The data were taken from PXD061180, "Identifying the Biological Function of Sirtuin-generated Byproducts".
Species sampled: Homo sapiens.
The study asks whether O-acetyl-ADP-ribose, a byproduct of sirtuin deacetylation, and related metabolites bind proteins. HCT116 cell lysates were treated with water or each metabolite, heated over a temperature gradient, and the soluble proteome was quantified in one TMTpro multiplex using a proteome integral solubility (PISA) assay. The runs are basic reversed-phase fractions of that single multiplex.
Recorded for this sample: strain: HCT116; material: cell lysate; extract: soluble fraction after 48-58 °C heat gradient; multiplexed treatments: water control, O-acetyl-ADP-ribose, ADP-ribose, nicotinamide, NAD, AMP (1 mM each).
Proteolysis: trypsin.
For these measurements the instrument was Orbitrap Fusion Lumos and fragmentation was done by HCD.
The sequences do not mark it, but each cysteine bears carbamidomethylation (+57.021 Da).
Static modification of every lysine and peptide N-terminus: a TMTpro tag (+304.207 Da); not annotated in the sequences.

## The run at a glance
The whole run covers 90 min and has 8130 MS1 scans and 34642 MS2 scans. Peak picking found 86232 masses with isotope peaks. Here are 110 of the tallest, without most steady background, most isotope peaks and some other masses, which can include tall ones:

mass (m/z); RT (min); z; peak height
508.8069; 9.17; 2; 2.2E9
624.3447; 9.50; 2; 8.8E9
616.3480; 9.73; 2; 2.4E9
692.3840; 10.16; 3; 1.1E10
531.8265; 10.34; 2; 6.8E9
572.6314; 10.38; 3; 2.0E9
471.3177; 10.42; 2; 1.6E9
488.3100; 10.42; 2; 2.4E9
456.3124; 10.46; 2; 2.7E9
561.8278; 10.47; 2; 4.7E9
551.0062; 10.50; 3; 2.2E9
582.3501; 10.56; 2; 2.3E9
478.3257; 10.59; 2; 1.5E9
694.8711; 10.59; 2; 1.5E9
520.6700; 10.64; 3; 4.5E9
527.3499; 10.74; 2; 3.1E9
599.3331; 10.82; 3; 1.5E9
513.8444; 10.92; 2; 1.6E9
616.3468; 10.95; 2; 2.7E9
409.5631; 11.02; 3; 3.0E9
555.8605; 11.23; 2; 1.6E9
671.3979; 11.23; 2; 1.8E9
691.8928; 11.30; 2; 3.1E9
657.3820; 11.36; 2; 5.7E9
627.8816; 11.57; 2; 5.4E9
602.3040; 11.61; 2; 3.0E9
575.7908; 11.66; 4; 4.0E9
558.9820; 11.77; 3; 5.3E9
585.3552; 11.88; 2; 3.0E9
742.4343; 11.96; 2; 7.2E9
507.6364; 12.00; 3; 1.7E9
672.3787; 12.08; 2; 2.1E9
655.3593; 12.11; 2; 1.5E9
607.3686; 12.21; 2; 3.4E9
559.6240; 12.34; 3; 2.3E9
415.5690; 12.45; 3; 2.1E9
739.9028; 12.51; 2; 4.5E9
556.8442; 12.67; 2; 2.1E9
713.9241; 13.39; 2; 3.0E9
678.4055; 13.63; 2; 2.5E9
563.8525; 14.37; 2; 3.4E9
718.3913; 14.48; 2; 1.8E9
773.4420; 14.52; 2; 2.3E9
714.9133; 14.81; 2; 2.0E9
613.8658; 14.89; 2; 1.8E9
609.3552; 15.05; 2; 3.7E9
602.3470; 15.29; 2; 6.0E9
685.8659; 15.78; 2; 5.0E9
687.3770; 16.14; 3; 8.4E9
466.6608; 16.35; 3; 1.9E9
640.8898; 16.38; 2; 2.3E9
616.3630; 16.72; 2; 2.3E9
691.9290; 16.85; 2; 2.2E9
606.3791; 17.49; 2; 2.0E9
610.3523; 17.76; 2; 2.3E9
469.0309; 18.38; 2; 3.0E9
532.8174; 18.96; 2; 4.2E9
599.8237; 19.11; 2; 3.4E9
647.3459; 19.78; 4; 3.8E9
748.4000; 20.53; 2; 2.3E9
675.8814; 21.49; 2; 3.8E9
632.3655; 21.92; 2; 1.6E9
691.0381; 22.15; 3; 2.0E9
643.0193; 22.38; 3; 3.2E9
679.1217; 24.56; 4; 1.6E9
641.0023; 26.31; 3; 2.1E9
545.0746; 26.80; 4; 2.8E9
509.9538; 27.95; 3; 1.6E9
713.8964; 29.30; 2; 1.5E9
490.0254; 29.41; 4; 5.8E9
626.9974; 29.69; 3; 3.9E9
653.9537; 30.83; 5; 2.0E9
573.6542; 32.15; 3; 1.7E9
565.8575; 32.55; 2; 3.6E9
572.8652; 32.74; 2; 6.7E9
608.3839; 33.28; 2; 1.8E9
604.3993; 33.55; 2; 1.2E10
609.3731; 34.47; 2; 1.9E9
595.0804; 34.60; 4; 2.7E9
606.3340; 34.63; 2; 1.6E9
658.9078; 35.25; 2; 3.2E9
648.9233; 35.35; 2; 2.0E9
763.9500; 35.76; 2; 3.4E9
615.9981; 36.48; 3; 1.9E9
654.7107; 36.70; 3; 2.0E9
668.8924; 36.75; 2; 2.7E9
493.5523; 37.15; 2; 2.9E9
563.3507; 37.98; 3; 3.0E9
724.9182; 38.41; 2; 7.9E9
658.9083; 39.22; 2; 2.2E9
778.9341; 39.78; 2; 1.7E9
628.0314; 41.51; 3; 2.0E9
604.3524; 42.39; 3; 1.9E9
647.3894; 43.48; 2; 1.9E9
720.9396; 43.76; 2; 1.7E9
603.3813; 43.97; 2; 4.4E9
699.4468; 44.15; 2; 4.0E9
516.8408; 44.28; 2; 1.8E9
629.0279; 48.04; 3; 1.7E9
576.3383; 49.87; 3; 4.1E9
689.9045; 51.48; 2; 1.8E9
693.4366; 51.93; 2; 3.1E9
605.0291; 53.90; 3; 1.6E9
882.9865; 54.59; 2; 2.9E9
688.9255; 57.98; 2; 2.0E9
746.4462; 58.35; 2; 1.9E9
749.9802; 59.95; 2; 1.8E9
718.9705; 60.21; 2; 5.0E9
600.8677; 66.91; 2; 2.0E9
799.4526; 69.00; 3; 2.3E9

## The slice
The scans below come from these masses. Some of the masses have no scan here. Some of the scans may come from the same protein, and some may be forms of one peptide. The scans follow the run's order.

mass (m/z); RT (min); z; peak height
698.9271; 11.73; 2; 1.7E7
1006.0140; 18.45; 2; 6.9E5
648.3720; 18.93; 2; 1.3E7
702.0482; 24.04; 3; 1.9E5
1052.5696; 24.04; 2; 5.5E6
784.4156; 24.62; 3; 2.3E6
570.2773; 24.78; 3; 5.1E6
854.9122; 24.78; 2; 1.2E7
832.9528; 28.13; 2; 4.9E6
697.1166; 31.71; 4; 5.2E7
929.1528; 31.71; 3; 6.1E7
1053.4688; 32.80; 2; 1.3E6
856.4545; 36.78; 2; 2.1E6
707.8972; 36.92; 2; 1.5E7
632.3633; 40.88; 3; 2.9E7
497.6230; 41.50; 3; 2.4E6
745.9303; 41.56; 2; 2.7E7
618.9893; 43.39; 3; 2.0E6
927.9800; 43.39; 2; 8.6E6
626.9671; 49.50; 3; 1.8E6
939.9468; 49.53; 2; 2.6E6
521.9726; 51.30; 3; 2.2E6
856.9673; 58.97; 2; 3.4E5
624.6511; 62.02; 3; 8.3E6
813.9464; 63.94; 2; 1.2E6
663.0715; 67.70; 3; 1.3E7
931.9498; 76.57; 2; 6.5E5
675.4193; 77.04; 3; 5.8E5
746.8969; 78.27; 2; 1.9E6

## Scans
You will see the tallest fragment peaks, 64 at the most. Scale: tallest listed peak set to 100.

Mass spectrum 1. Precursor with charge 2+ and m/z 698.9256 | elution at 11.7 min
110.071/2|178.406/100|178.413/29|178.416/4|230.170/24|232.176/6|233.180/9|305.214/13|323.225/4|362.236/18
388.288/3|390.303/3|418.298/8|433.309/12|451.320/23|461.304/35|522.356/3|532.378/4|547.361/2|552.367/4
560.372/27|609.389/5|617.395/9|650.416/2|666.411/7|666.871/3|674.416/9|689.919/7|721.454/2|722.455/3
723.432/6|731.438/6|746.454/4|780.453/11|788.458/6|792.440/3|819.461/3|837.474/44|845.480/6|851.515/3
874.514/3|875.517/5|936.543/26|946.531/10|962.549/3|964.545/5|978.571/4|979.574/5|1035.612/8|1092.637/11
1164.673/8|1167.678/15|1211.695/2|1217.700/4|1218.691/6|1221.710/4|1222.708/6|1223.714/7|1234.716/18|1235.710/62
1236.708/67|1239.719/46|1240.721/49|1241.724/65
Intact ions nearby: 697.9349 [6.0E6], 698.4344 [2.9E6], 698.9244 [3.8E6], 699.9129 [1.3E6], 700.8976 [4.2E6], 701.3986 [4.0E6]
Likeliest peptide: GVVGGGGGTK
Confidence: 0.99
Could also be: -
Source protein: Myotubularin-related protein 12 (MTMR12, Q9C0I1)
Ions assigned: 451.320 = y1, 552.367 = y2, 609.389 = y3, 666.411 = y4, 723.432 = y5, 780.453 = y6, 837.474 = y7, 936.543 = y8, 1035.612 = y9, 362.236 = b1, 461.304 = b2, 560.372 = b3, 617.395 = b4, 674.416 = b5, 731.438 = b6, 788.458 = b7, 845.480 = b8, 946.531 = b9, 819.461 = y7-H2O, 433.309 = a2, 532.378 = a3, 689.919 = precursor-H2O++, 305.214 = intact tag

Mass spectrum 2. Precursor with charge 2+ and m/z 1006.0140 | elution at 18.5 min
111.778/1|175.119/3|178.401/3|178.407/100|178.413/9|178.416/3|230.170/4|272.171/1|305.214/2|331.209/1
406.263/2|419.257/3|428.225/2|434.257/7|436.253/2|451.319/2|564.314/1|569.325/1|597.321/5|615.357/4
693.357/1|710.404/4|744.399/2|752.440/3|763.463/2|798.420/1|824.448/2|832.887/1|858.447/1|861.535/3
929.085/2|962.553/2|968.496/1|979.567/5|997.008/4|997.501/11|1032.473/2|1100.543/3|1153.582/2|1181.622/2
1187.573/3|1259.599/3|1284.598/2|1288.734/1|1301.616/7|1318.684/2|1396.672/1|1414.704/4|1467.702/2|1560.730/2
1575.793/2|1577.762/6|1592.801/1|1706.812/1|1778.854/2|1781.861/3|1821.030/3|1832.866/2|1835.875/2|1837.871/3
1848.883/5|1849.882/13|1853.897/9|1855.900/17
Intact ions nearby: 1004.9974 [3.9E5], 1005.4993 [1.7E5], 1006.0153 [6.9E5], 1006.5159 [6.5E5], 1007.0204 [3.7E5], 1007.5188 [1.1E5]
Likeliest peptide: EYLNSGNANEAVNGVR
Confidence: 0.99
Could also be: -
Source protein: Eukaryotic translation initiation factor 4 gamma 2 (EIF4G2, P78344)
Ions assigned: 175.119 = y1, 331.209 = y3, 615.357 = y6, 744.399 = y7, 858.447 = y8, 1100.543 = y11, 1187.573 = y12, 1301.616 = y13, 1414.704 = y14, 1577.762 = y15, 434.257 = b1, 597.321 = b2, 710.404 = b3, 824.448 = b4, 968.496 = b6, 1153.582 = b8, 1396.672 = b10, 1467.702 = b11, 428.225 = y4-NH3, 1284.598 = y13-NH3, 1560.730 = y15-NH3, 406.263 = a1, 569.325 = a2, 997.008 = precursor-H2O++, 997.501 = precursor-NH3++, 305.214 = intact tag

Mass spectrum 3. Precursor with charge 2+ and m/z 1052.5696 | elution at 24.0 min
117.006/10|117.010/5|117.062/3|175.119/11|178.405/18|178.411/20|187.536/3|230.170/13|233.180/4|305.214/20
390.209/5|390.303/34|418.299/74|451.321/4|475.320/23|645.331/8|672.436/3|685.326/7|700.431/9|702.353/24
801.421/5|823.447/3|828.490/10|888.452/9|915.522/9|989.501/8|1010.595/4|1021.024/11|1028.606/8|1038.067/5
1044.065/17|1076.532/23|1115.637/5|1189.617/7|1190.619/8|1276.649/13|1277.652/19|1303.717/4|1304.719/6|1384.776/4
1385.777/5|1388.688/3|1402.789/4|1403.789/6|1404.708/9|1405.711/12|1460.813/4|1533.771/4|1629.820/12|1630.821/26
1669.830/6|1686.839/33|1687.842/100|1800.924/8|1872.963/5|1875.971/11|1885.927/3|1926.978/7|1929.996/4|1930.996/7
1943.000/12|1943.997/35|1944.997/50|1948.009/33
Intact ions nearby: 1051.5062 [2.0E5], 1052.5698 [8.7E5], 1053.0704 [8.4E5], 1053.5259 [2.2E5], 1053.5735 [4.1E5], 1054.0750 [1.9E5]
Likeliest peptide: IGPQQSISTSVGPSASQR
Confidence: 0.99
Could also be: -
Source protein: Ras-related protein Rab-2B (RAB2B, Q8WUD1)
Ions assigned: 175.119 = y1, 390.209 = y3, 645.331 = y6, 702.353 = y7, 801.421 = y8, 888.452 = y9, 989.501 = y10, 1076.532 = y11, 1189.617 = y12, 1276.649 = y13, 1404.708 = y14, 1629.820 = y16, 1686.839 = y17, 418.299 = b1, 475.320 = b2, 700.431 = b4, 828.490 = b5, 915.522 = b6, 1028.606 = b7, 1115.637 = b8, 1303.717 = b10, 1402.789 = b11, 685.326 = y7-NH3, 1010.595 = b7-H2O, 1384.776 = b11-H2O, 390.303 = a1, 672.436 = a4, 1044.065 = precursor-NH3++, 305.214 = intact tag, 1190.619 = y12 isotope, 1277.652 = y13 isotope, 1304.719 = b10 isotope, 1385.777 = b11-H2O isotope, 1405.711 = y14 isotope

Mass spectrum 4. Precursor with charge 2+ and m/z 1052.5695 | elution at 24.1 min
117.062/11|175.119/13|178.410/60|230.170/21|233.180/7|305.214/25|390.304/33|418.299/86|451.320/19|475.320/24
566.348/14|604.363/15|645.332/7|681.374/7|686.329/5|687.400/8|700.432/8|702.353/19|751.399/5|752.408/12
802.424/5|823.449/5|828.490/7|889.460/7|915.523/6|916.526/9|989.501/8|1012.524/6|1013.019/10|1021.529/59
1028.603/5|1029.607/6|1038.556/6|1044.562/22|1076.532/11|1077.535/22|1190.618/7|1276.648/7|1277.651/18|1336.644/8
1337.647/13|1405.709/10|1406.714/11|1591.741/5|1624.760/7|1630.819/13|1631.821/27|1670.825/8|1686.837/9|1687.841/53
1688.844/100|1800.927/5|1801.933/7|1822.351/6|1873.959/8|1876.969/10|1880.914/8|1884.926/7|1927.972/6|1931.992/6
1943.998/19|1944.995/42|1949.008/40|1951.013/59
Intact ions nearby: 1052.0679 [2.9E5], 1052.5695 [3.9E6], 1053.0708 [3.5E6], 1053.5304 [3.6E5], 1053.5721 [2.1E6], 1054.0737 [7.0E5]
The same precursor as scan 3 and at about the same time. Recurring here: scan 3's b7, y1, y6, y7, y10, y11, y13 and y17.
Likeliest peptide: IGPQQSISTSVGPSASQR
Confidence: 0.99
Could also be: -
Source protein: Ras-related protein Rab-2B (RAB2B, Q8WUD1)
Ions assigned: 175.119 = y1, 645.332 = y6, 702.353 = y7, 989.501 = y10, 1076.532 = y11, 1276.648 = y13, 1686.837 = y17, 418.299 = b1, 475.320 = b2, 700.432 = b4, 828.490 = b5, 915.523 = b6, 1028.603 = b7, 390.304 = a1, 305.214 = intact tag, 1029.607 = b7 isotope

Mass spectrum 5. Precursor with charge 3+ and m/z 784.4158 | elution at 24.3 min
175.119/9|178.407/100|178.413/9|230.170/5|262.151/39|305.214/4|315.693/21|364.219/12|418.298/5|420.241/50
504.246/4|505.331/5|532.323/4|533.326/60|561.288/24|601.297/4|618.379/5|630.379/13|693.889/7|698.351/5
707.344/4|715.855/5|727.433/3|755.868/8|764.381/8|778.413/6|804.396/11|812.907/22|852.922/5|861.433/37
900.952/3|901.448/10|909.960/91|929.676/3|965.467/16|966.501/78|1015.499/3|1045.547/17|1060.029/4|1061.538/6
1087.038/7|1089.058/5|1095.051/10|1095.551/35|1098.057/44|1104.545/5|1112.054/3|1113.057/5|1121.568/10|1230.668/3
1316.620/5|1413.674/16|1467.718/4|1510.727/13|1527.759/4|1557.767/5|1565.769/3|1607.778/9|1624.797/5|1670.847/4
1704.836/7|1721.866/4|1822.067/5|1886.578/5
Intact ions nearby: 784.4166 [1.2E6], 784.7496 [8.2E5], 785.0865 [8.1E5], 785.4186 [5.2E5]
Likeliest peptide: DLPPPPPPDRPYSVGAESR
Confidence: 0.99
Could also be: -
Source protein: E3 ubiquitin-protein ligase CBL (CBL, P22681)
Ions assigned: 175.119 = y1, 262.151 = y2, 965.467 = y9, 1121.568 = y10, 561.288 = y10++, 715.855 = y13++, 1527.759 = y14, 764.381 = y14++, 1624.797 = y15, 812.907 = y15++, 1721.866 = y16, 861.433 = y16++, 909.960 = y17++, 966.501 = y18++, 420.241 = b1, 533.326 = b2, 630.379 = b3, 727.433 = b4, 1230.668 = b9, 693.889 = b10++, 1045.547 = b17++, 1089.058 = b18++, 601.297 = y6-NH3, 1104.545 = y10-NH3, 1316.620 = y12-NH3, 1413.674 = y13-NH3, 707.344 = y13-NH3++, 1510.727 = y14-NH3, 755.868 = y14-NH3++, 1607.778 = y15-NH3, 804.396 = y15-NH3++, 1704.836 = y16-NH3, 852.922 = y16-NH3++, 900.952 = y17-H2O++, 901.448 = y17-NH3++, 505.331 = a2, 778.413 = precursor-H2O+++, 504.246 = internal PPPPD, 305.214 = intact tag

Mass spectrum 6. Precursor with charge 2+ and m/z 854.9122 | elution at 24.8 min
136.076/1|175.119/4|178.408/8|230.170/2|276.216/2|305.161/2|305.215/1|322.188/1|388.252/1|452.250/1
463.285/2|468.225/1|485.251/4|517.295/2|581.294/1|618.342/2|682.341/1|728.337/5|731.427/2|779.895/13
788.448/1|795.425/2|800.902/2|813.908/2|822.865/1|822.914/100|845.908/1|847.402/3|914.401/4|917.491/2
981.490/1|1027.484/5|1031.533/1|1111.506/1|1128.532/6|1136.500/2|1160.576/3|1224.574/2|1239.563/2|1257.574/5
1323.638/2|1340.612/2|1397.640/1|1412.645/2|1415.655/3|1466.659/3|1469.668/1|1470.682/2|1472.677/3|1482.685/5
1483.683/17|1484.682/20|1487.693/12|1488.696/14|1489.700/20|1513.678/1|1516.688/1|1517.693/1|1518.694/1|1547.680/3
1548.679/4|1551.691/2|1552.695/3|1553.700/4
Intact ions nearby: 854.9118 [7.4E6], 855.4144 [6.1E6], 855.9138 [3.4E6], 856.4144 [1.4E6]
Likeliest peptide: M(+15.99)ETLGENEYFR
Confidence: 0.99
Could also be: -
Source protein: E3 ubiquitin-protein ligase CBL (CBL, P22681)
Ions assigned: 175.119 = y1, 322.188 = y2, 485.251 = y3, 728.337 = y5, 914.401 = y7, 1027.484 = y8, 1128.532 = y9, 1257.574 = y10, 452.250 = b1, 581.294 = b2, 682.341 = b3, 795.425 = b4, 981.490 = b6, 1224.574 = b8, 305.161 = y2-NH3, 468.225 = y3-NH3, 1111.506 = y9-NH3, 1239.563 = y10-H2O, 517.295 = b2-CH4SO, 618.342 = b3-CH4SO, 731.427 = b4-CH4SO, 788.448 = b5-CH4SO, 917.491 = b6-CH4SO, 1031.533 = b7-CH4SO, 1160.576 = b8-CH4SO, 1323.638 = b9-CH4SO, 1516.688 = b10-H2O, 1517.693 = b10-NH3, 822.914 = precursor-CH4SO++, 845.908 = precursor-H2O++, 136.076 = immonium Y, 305.215 = intact tag, 1518.694 = b10-NH3 isotope

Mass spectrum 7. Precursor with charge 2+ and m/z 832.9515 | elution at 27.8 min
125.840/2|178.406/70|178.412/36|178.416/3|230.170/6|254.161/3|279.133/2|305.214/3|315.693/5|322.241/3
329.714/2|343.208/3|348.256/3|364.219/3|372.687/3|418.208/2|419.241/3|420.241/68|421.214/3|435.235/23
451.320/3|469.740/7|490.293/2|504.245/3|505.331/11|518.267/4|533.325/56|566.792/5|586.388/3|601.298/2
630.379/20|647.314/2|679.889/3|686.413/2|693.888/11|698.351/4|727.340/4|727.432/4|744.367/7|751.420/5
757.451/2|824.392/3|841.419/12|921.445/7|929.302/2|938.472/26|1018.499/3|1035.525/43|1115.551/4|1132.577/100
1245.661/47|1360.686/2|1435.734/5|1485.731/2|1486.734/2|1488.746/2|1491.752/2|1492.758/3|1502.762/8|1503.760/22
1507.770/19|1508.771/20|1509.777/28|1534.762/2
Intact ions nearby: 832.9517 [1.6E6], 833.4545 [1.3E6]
Compared with scan 5, this peptide measures about 686.34 Da lighter. Shared peaks include scan 5's b1, b2, b3, b4 and b10++. Shifted by that mass, divided by the ion's charge: scan 5's y9 to 279.133 (y2 here), y10 to 435.235 (y3 here), y13++ to 372.687 (y6++ here), y14 to 841.419 (y7 here), y14++ to 421.214 (y7++ here).
Likeliest peptide: DLPPPPPPDRPY
Confidence: 0.99
Could also be: -
Source protein: E3 ubiquitin-protein ligase CBL (CBL, P22681)
Ions assigned: 279.133 = y2, 435.235 = y3, 647.314 = y5, 744.367 = y6, 372.687 = y6++, 841.419 = y7, 421.214 = y7++, 938.472 = y8, 469.740 = y8++, 1035.525 = y9, 518.267 = y9++, 1132.577 = y10, 566.792 = y10++, 1245.661 = y11, 420.241 = b1, 533.325 = b2, 630.379 = b3, 727.432 = b4, 693.888 = b10++, 418.208 = y3-NH3, 727.340 = y6-NH3, 824.392 = y7-NH3, 921.445 = y8-NH3, 1018.499 = y9-NH3, 1115.551 = y10-NH3, 505.331 = a2, 254.161 = internal RP, 504.245 = internal PPPPD, 601.298 = internal PPPPPD, 305.214 = intact tag

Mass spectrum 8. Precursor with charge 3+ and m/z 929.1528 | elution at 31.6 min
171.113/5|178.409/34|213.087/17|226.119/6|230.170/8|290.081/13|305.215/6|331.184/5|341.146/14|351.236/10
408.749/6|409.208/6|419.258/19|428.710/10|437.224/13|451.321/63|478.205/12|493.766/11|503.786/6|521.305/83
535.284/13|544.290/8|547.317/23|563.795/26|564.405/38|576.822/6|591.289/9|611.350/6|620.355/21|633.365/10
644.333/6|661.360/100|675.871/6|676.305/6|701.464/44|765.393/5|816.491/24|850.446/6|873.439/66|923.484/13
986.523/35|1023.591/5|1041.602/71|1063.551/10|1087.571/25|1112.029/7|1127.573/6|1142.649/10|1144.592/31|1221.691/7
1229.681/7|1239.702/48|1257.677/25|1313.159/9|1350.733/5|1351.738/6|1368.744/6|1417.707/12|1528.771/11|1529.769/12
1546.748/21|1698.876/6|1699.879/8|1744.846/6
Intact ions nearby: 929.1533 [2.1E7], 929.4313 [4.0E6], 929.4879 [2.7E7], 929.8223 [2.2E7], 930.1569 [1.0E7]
Likeliest peptide: NQNPDLTGLCEPTPQDHIK
Confidence: 0.99
Could also be: -
Source protein: E3 ubiquitin-protein ligase CBL (CBL, P22681)
Ions assigned: 451.321 = y1, 564.405 = y2, 701.464 = y3, 351.236 = y3++, 816.491 = y4, 408.749 = y4++, 1041.602 = y6, 521.305 = y6++, 1142.649 = y7, 1239.702 = y8, 620.355 = y8++, 1368.744 = y9, 1528.771 = y10, 1698.876 = y12, 419.258 = b1, 547.317 = b2, 661.360 = b3, 873.439 = b5, 986.523 = b6, 1087.571 = b7, 1144.592 = b8, 1257.677 = b9, 1417.707 = b10, 1546.748 = b11, 1744.846 = b13, 1023.591 = y6-H2O, 1221.691 = y8-H2O, 611.350 = y8-H2O++, 1350.733 = y9-H2O, 675.871 = y9-H2O++, 644.333 = b3-NH3, 1127.573 = b8-NH3, 633.365 = a3, 1229.681 = a9, 923.484 = precursor-NH3+++, 171.113 = internal GL, 213.087 = internal PD, 226.119 = internal PQ, 290.081 = internal CE, 341.146 = internal PQD, 478.205 = internal PQDH, 591.289 = internal PQDHI, 676.305 = internal PTPQDH, 305.215 = intact tag, 1351.738 = y9-H2O isotope, 1529.769 = y10 isotope, 1699.879 = y12 isotope

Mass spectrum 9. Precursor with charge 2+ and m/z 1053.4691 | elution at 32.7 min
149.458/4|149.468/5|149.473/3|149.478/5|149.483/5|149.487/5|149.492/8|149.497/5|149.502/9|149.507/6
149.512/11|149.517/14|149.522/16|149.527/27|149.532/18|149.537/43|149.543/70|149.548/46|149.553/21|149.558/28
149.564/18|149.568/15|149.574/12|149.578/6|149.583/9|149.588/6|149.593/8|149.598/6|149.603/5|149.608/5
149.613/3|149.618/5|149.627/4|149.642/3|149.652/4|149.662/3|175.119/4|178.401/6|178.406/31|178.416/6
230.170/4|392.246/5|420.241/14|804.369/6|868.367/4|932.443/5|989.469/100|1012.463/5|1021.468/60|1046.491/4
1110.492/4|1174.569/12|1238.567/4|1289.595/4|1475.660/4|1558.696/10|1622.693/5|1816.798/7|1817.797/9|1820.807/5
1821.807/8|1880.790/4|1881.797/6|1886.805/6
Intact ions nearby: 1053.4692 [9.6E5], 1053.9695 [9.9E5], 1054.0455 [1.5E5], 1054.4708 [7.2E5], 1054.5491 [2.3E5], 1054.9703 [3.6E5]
Likeliest peptide: DM(+15.99)GEDLECLCQIM(+15.99)R
Confidence: 0.90
Could also be: -
Source protein: Eukaryotic translation initiation factor 4 gamma 2 (EIF4G2, P78344)
Ions assigned: 175.119 = y1, 1238.567 = y9, 420.241 = b1, 868.367 = b5, 1110.492 = b7, 932.443 = y7-CH4SO, 1174.569 = y9-CH4SO, 1289.595 = y10-CH4SO, 1475.660 = y12-CH4SO, 1622.693 = y13-CH4SO, 804.369 = b5-CH4SO, 1046.491 = b7-CH4SO, 392.246 = a1, 1021.468 = precursor-CH4SO++

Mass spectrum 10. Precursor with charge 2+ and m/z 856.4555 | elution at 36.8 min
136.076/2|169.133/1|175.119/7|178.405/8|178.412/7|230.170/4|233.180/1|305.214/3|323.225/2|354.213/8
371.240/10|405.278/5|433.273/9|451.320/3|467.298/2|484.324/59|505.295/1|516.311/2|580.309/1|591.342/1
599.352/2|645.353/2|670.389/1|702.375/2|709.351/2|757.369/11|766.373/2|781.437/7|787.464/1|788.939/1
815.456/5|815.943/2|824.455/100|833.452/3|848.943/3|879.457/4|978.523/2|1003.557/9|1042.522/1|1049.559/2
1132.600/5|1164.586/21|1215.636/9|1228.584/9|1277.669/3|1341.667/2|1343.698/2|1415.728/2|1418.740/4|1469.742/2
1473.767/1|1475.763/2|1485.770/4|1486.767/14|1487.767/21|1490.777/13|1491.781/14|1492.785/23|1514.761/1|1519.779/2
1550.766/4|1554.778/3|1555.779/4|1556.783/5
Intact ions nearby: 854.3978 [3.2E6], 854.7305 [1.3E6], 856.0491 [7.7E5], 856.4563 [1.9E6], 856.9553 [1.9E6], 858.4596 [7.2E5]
Likeliest peptide: QM(+15.99)EGIYADIPVR
Confidence: 0.99
Could also be: -
Source protein: Nuclear prelamin A recognition factor (NARF, Q9UHQ1)
Ions assigned: 175.119 = y1, 371.240 = y3, 484.324 = y4, 599.352 = y5, 670.389 = y6, 833.452 = y7, 1003.557 = y9, 1132.600 = y10, 433.273 = b1, 580.309 = b2, 709.351 = b3, 766.373 = b4, 879.457 = b5, 1042.522 = b6, 1228.584 = b8, 1341.667 = b9, 354.213 = y3-NH3, 467.298 = y4-NH3, 1215.636 = y11-CH4SO, 516.311 = b2-CH4SO, 645.353 = b3-CH4SO, 702.375 = b4-CH4SO, 815.456 = b5-CH4SO, 978.523 = b6-CH4SO, 1049.559 = b7-CH4SO, 1164.586 = b8-CH4SO, 1277.669 = b9-CH4SO, 1519.779 = b11-H2O, 405.278 = a1, 824.455 = precursor-CH4SO++, 136.076 = immonium Y, 305.214 = intact tag

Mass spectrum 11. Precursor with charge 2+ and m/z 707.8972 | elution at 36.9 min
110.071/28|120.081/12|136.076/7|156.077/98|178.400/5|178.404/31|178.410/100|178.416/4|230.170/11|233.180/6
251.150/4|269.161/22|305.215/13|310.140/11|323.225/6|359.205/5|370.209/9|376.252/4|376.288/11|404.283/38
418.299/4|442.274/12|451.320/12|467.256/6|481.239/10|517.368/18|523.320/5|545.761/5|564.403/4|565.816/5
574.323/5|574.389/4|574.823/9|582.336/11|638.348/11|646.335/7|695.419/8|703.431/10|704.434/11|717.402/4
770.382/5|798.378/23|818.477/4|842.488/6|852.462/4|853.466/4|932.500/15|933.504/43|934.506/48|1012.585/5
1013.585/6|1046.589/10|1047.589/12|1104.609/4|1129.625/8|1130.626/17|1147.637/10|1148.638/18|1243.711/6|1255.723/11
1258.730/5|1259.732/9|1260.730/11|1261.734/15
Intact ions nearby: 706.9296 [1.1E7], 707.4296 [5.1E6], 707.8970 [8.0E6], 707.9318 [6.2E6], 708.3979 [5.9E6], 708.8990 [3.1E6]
Likeliest peptide: VIGENDITLH
Confidence: 0.99
Could also be: -
Source protein: Myotubularin-related protein 12 (MTMR12, Q9C0I1)
Ions assigned: 156.077 = y1, 269.161 = y2, 370.209 = y3, 404.283 = b1, 517.368 = b2, 574.389 = b3, 703.431 = b4, 932.500 = b6, 251.150 = y2-H2O, 376.288 = a1, 110.071 = immonium H, 305.215 = intact tag

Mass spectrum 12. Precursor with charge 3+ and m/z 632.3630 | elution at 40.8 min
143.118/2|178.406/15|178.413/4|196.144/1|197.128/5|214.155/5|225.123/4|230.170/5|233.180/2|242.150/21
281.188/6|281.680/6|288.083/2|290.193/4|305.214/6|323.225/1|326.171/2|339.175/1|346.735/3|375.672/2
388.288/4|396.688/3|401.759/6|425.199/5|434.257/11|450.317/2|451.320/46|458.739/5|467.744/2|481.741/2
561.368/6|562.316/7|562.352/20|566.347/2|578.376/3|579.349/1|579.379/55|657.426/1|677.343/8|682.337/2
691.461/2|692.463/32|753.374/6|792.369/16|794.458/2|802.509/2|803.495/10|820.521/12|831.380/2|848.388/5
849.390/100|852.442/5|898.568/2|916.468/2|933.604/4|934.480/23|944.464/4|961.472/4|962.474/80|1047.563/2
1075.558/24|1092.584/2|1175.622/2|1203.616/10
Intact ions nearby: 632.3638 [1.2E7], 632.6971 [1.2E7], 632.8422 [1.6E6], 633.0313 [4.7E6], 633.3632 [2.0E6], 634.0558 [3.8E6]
Likeliest peptide: EQDDGILQIQK
Confidence: 0.99
Could also be: -
Source protein: Myotubularin-related protein 12 (MTMR12, Q9C0I1)
Ions assigned: 451.320 = y1, 579.379 = y2, 290.193 = y2++, 692.463 = y3, 346.735 = y3++, 820.521 = y4, 933.604 = y5, 434.257 = b1, 562.316 = b2, 677.343 = b3, 792.369 = b4, 849.390 = b5, 962.474 = b6, 1075.558 = b7, 1203.616 = b8, 561.368 = y2-H2O, 562.352 = y2-NH3, 281.680 = y2-NH3++, 802.509 = y4-H2O, 803.495 = y4-NH3, 831.380 = b5-H2O, 944.464 = b6-H2O, 934.480 = a6, 1047.563 = a7, 1175.622 = a8, 214.155 = internal LQ-CO, 242.150 = internal LQ, 288.083 = internal DDG, 305.214 = intact tag

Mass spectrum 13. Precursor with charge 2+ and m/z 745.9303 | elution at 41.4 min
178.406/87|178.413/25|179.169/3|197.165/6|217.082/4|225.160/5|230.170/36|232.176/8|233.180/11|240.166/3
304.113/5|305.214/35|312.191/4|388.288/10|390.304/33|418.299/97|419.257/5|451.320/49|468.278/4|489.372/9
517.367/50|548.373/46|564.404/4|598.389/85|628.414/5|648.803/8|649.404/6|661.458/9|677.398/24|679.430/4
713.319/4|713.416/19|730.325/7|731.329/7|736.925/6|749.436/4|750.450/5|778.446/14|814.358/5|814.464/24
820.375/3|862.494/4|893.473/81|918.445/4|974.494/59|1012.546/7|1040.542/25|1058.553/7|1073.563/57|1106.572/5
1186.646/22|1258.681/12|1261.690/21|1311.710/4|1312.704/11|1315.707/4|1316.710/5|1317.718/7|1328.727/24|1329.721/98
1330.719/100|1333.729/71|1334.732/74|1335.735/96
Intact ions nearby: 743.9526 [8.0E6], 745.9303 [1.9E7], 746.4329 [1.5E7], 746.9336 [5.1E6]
Likeliest peptide: LVCTDFK
Confidence: 0.99
Could also be: -
Source protein: Myotubularin-related protein 12 (MTMR12, Q9C0I1)
Ions assigned: 451.320 = y1, 598.389 = y2, 713.416 = y3, 814.464 = y4, 974.494 = y5, 1073.563 = y6, 418.299 = b1, 517.367 = b2, 677.398 = b3, 778.446 = b4, 893.473 = b5, 1040.542 = b6, 390.304 = a1, 489.372 = a2, 649.404 = a3, 750.450 = a4, 1012.546 = a6, 736.925 = precursor-H2O++, 217.082 = internal TD, 305.214 = intact tag

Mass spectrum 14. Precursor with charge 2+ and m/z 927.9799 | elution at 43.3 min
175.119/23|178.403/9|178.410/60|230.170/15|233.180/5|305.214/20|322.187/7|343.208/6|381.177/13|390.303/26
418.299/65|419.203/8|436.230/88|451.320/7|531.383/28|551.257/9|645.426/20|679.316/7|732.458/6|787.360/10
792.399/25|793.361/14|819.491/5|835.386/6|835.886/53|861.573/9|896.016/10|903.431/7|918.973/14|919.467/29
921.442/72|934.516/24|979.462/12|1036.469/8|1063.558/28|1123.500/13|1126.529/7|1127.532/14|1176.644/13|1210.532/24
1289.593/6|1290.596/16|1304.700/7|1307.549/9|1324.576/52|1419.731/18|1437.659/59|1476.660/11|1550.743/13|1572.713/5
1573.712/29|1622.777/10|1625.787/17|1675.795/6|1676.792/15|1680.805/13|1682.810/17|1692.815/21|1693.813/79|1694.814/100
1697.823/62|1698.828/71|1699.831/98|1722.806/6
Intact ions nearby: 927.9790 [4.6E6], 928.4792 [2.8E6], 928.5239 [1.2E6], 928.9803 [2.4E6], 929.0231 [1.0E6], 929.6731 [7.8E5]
Likeliest peptide: LINSSDELQDNFR
Confidence: 0.99
Could also be: -
Source protein: Myotubularin-related protein 12 (MTMR12, Q9C0I1)
Ions assigned: 175.119 = y1, 322.187 = y2, 436.230 = y3, 551.257 = y4, 679.316 = y5, 792.399 = y6, 921.442 = y7, 1036.469 = y8, 1123.500 = y9, 1210.532 = y10, 1324.576 = y11, 1437.659 = y12, 418.299 = b1, 531.383 = b2, 645.426 = b3, 732.458 = b4, 819.491 = b5, 934.516 = b6, 1063.558 = b7, 1176.644 = b8, 1304.700 = b9, 1419.731 = b10, 419.203 = y3-NH3, 903.431 = y7-H2O, 1307.549 = y11-NH3, 390.303 = a1, 918.973 = precursor-H2O++, 919.467 = precursor-NH3++, 305.214 = intact tag

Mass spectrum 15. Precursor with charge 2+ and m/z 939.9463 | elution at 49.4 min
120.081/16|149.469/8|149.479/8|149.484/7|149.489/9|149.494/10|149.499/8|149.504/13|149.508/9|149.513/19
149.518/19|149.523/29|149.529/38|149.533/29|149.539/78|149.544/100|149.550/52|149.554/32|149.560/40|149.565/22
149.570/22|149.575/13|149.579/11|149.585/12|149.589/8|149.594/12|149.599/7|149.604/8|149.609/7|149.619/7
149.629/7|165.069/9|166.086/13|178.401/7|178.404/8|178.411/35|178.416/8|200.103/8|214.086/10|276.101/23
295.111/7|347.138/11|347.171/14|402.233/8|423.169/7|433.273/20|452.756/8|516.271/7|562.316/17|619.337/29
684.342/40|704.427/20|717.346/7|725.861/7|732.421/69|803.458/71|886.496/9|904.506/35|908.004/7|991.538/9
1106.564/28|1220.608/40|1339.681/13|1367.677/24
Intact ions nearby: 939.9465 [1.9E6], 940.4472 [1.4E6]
Likeliest peptide: QEGIATSDNFM(+15.99)QAF
Confidence: 0.99
Could also be: -
Source protein: Eukaryotic translation initiation factor 4 gamma 2 (EIF4G2, P78344)
Ions assigned: 166.086 = y1, 433.273 = b1, 562.316 = b2, 619.337 = b3, 732.421 = b4, 803.458 = b5, 904.506 = b6, 991.538 = b7, 1106.564 = b8, 1220.608 = b9, 1367.677 = b10, 347.171 = y3-H2O, 886.496 = b6-H2O, 704.427 = a4, 1339.681 = a10, 347.138 = internal M(+15.99)QA, 423.169 = internal FM(+15.99)Q, 120.081 = immonium F

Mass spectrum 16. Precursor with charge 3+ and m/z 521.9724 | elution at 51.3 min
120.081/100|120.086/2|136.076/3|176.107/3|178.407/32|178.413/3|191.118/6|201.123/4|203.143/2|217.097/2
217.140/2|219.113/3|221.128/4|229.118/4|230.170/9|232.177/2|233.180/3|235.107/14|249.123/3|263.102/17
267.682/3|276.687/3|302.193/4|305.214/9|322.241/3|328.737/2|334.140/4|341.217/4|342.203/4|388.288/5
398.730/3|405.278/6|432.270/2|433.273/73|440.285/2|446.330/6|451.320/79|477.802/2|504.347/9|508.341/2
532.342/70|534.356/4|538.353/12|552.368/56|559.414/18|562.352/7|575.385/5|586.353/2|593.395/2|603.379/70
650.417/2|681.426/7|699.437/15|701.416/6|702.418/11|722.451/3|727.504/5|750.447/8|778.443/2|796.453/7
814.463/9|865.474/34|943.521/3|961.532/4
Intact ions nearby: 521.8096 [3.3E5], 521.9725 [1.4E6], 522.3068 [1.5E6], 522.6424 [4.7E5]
Likeliest peptide: QVAFDFTK
Confidence: 0.99
Could also be: -
Source protein: Phosphatidylinositol-binding clathrin assembly protein (PICALM, Q13492)
Ions assigned: 451.320 = y1, 552.368 = y2, 276.687 = y2++, 699.437 = y3, 814.463 = y4, 961.532 = y5, 433.273 = b1, 532.342 = b2, 603.379 = b3, 750.447 = b4, 865.474 = b5, 534.356 = y2-H2O, 267.682 = y2-H2O++, 681.426 = y3-H2O, 341.217 = y3-H2O++, 796.453 = y4-H2O, 398.730 = y4-H2O++, 943.521 = y5-H2O, 586.353 = b3-NH3, 405.278 = a1, 504.347 = a2, 575.385 = a3, 722.451 = a4, 191.118 = internal AF-CO, 219.113 = internal AF, 221.128 = internal FT-CO, 235.107 = internal FD-CO, 249.123 = internal FT, 263.102 = internal FD, 334.140 = internal AFD, 120.081 = immonium F, 305.214 = intact tag

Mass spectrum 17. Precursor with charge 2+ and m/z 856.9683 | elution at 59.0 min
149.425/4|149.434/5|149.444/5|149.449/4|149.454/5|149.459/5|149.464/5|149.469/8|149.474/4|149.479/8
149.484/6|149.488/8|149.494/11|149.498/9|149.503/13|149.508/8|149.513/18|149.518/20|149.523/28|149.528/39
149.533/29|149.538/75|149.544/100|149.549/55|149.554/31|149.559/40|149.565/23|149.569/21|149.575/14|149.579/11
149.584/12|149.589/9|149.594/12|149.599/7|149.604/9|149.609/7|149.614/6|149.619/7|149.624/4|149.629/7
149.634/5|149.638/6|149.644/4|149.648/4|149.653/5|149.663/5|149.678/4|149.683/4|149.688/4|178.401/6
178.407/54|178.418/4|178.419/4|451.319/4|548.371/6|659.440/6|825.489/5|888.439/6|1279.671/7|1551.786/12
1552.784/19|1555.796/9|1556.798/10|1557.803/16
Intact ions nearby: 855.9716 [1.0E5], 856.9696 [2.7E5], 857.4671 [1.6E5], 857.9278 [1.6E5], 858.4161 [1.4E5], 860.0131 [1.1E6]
Likeliest peptide: not identified

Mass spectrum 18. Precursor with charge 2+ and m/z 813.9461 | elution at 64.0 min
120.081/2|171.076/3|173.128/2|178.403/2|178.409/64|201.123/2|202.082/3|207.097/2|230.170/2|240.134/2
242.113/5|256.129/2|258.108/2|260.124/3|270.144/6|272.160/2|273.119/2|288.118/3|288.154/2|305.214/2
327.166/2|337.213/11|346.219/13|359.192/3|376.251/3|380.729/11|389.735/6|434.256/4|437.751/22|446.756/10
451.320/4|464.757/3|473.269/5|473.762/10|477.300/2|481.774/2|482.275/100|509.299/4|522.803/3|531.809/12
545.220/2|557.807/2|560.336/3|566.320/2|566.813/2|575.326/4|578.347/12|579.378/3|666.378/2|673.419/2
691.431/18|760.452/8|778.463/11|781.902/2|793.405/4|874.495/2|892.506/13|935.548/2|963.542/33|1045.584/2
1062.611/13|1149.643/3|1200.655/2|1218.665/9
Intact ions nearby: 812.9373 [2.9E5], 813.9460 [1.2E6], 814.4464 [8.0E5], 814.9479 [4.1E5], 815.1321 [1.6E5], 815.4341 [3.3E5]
Likeliest peptide: ATTLSNAVSSLAST
Confidence: 0.99
Could also be: -
Source protein: Phosphatidylinositol-binding clathrin assembly protein (PICALM, Q13492)
Ions assigned: 207.097 = y2, 376.251 = b1, 477.300 = b2, 578.347 = b3, 691.431 = b4, 778.463 = b5, 892.506 = b6, 963.542 = b7, 1062.611 = b8, 1149.643 = b9, 260.124 = y3-H2O, 560.336 = b3-H2O, 673.419 = b4-H2O, 760.452 = b5-H2O, 874.495 = b6-H2O, 1045.584 = b8-NH3, 1218.665 = b10-H2O, 935.548 = a7, 270.144 = internal SSL-H2O, 272.160 = internal SLA, 273.119 = internal SNA, 288.154 = internal SSL, 359.192 = internal SSLA, 305.214 = intact tag

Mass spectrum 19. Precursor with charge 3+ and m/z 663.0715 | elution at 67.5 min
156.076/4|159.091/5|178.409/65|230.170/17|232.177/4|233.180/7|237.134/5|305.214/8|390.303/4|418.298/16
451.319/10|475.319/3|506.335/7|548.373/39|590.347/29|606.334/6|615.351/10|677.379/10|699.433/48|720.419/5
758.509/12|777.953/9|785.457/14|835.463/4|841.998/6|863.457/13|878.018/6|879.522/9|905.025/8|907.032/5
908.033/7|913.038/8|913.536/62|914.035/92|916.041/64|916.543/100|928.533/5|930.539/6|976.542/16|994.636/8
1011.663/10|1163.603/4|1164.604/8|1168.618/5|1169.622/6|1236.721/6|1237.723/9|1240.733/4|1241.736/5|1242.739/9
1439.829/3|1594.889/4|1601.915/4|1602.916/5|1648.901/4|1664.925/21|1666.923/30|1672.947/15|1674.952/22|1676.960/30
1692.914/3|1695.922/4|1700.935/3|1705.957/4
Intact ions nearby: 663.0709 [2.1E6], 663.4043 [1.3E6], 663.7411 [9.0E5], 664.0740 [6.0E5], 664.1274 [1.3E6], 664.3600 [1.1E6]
Likeliest peptide: LGDSWLPRPIPK
Confidence: 0.99
Could also be: -
Source protein: E3 ubiquitin-protein ligase CBL (CBL, P22681)
Ions assigned: 451.319 = y1, 548.373 = y2, 758.509 = y4, 1011.663 = y6, 506.335 = y6++, 699.433 = y9++, 785.457 = y11++, 418.298 = b1, 475.319 = b2, 590.347 = b3, 677.379 = b4, 863.457 = b5, 976.542 = b6, 615.351 = b8++, 1439.829 = b10, 720.419 = b10++, 994.636 = y6-NH3, 390.303 = a1, 835.463 = a5, 159.091 = immonium W, 305.214 = intact tag

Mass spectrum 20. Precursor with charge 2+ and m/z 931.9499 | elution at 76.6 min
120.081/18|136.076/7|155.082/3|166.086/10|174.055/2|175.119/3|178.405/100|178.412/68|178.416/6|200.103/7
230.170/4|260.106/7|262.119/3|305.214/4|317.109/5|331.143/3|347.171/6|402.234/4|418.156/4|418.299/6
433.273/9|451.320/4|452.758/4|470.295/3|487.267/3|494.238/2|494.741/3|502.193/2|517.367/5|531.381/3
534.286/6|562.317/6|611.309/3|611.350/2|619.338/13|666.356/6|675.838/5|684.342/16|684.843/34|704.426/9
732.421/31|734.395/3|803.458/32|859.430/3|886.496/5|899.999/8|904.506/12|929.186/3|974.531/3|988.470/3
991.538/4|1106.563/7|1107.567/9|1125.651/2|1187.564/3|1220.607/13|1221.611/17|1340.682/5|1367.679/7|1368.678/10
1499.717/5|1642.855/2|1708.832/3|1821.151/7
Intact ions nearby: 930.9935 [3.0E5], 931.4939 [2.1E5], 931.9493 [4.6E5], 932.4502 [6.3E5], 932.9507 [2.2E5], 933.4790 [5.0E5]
Compared with scan 15, this peptide measures about 15.99 Da lighter. Shared peaks include that scan's b4, b5, b6, b7, b8, b9, b10 and y1.
Likeliest peptide: QEGIATSDNFMQAF
Confidence: 0.99
Could also be: -
Source protein: Eukaryotic translation initiation factor 4 gamma 2 (EIF4G2, P78344)
Ions assigned: 166.086 = y1, 433.273 = b1, 562.317 = b2, 619.338 = b3, 732.421 = b4, 803.458 = b5, 904.506 = b6, 991.538 = b7, 1106.563 = b8, 1220.607 = b9, 1367.679 = b10, 347.171 = y3-H2O, 886.496 = b6-H2O, 704.426 = a4, 317.109 = internal SDN, 331.143 = internal MQA, 418.156 = internal TSDN, 120.081 = immonium F, 305.214 = intact tag, 1107.567 = b8 isotope, 1221.611 = b9 isotope, 1368.678 = b10 isotope

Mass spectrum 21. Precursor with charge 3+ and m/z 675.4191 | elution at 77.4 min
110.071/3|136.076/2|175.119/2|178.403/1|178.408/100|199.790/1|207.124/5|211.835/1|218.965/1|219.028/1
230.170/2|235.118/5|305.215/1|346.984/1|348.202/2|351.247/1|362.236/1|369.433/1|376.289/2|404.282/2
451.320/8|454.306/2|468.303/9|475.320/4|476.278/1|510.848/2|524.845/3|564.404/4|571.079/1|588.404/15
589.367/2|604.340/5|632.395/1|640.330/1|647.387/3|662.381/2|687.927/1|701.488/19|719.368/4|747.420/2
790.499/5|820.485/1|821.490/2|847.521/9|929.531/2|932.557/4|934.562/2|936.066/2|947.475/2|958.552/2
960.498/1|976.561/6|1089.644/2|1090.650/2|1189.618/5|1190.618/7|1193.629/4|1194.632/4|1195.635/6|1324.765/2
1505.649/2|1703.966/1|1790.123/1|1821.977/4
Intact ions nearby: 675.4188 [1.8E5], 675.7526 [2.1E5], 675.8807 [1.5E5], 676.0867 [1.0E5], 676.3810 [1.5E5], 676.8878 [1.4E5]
Likeliest peptide: GLLLPHIEGPEIK
Confidence: 0.99
Could also be: -
Source protein: Myotubularin-related protein 12 (MTMR12, Q9C0I1)
Ions assigned: 451.320 = y1, 564.404 = y2, 790.499 = y4, 847.521 = y5, 976.561 = y6, 1089.644 = y7, 662.381 = y9++, 362.236 = b1, 475.320 = b2, 588.404 = b3, 701.488 = b4, 468.303 = b6++, 524.845 = b7++, 589.367 = b8++, 958.552 = y6-H2O, 348.202 = internal LPH, 110.071 = immonium H, 305.215 = intact tag, 1090.650 = y7 isotope

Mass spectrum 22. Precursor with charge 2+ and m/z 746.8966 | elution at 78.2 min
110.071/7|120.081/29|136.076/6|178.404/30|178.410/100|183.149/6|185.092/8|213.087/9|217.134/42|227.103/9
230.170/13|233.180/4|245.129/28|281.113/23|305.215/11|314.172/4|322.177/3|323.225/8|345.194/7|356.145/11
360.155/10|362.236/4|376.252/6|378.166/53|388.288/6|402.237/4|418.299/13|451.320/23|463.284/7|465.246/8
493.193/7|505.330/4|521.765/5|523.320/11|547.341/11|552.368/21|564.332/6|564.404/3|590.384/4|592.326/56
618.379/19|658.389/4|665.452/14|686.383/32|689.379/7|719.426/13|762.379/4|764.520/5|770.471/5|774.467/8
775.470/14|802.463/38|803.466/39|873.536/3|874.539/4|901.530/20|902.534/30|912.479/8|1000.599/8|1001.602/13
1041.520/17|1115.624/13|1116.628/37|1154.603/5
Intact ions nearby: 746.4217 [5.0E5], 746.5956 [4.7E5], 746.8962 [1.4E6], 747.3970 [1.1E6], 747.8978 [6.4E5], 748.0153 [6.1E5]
Likeliest peptide: GTEPIVVDPFD
Confidence: 0.99
Could also be: -
Source protein: E3 ubiquitin-protein ligase CBL (CBL, P22681)
Ions assigned: 281.113 = y2, 378.166 = y3, 493.193 = y4, 362.236 = b1, 463.284 = b2, 592.326 = b3, 689.379 = b4, 802.463 = b5, 901.530 = b6, 1000.599 = b7, 1115.624 = b8, 360.155 = y3-H2O, 564.332 = a3, 774.467 = a5, 873.536 = a6, 314.172 = internal VVD, 120.081 = immonium F, 305.215 = intact tag, 803.466 = b5 isotope

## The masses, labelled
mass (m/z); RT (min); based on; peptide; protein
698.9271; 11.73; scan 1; GVVGGGGGTK; MTMR12
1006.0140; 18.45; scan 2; EYLNSGNANEAVNGVR; EIF4G2
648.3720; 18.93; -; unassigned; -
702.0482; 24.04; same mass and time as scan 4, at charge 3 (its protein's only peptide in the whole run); IGPQQSISTSVGPSASQR; RAB2B (rests on one peptide)
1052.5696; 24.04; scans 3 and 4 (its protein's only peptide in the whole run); IGPQQSISTSVGPSASQR; RAB2B (rests on one peptide)
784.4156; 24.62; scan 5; DLPPPPPPDRPYSVGAESR; CBL
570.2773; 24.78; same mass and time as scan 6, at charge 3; M(+15.99)ETLGENEYFR; CBL
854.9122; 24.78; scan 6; M(+15.99)ETLGENEYFR; CBL
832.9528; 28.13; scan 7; DLPPPPPPDRPY; CBL
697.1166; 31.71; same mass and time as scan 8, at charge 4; NQNPDLTGLCEPTPQDHIK; CBL
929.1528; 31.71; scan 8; NQNPDLTGLCEPTPQDHIK; CBL
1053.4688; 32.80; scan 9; DM(+15.99)GEDLECLCQIM(+15.99)R; EIF4G2
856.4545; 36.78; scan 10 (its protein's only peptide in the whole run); QM(+15.99)EGIYADIPVR; NARF (rests on one peptide)
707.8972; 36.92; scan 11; VIGENDITLH; MTMR12
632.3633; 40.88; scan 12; EQDDGILQIQK; MTMR12
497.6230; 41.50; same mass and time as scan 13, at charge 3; LVCTDFK; MTMR12
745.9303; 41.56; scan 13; LVCTDFK; MTMR12
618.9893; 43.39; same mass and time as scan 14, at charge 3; LINSSDELQDNFR; MTMR12
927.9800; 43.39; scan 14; LINSSDELQDNFR; MTMR12
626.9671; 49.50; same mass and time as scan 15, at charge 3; QEGIATSDNFM(+15.99)QAF; EIF4G2
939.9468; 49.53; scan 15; QEGIATSDNFM(+15.99)QAF; EIF4G2
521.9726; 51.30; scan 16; QVAFDFTK; PICALM
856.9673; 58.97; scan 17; unassigned; -
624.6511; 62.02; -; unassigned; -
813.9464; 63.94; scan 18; ATTLSNAVSSLAST; PICALM
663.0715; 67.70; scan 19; LGDSWLPRPIPK; CBL
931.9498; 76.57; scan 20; QEGIATSDNFMQAF; EIF4G2
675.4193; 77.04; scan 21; GLLLPHIEGPEIK; MTMR12
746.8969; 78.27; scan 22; GTEPIVVDPFD; CBL

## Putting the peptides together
- Scans 1, 11, 12, 13, 14 and 21: 6 peptides of Myotubularin-related protein 12 (MTMR12, Q9C0I1). These scans cover residues 5-14, 75-81, 103-112, 284-294, 598-610 and 625-637 of its 747 residues.
- Scans 2, 9, 15 and 20: 3 peptides of Eukaryotic translation initiation factor 4 gamma 2 (EIF4G2, P78344). These scans cover residues 246-259, 554-569 and 609-622 of its 907 residues.
- Scans 5, 6, 7, 8, 19 and 22: 6 peptides of E3 ubiquitin-protein ligase CBL (CBL, P22681). These scans cover residues 106-116, 344-362, 425-435, 541-559 and 586-597 of its 906 residues.
- Scans 16 and 18: 2 peptides of Phosphatidylinositol-binding clathrin assembly protein (PICALM, Q13492). These scans cover residues 140-147 and 299-312 of its 652 residues.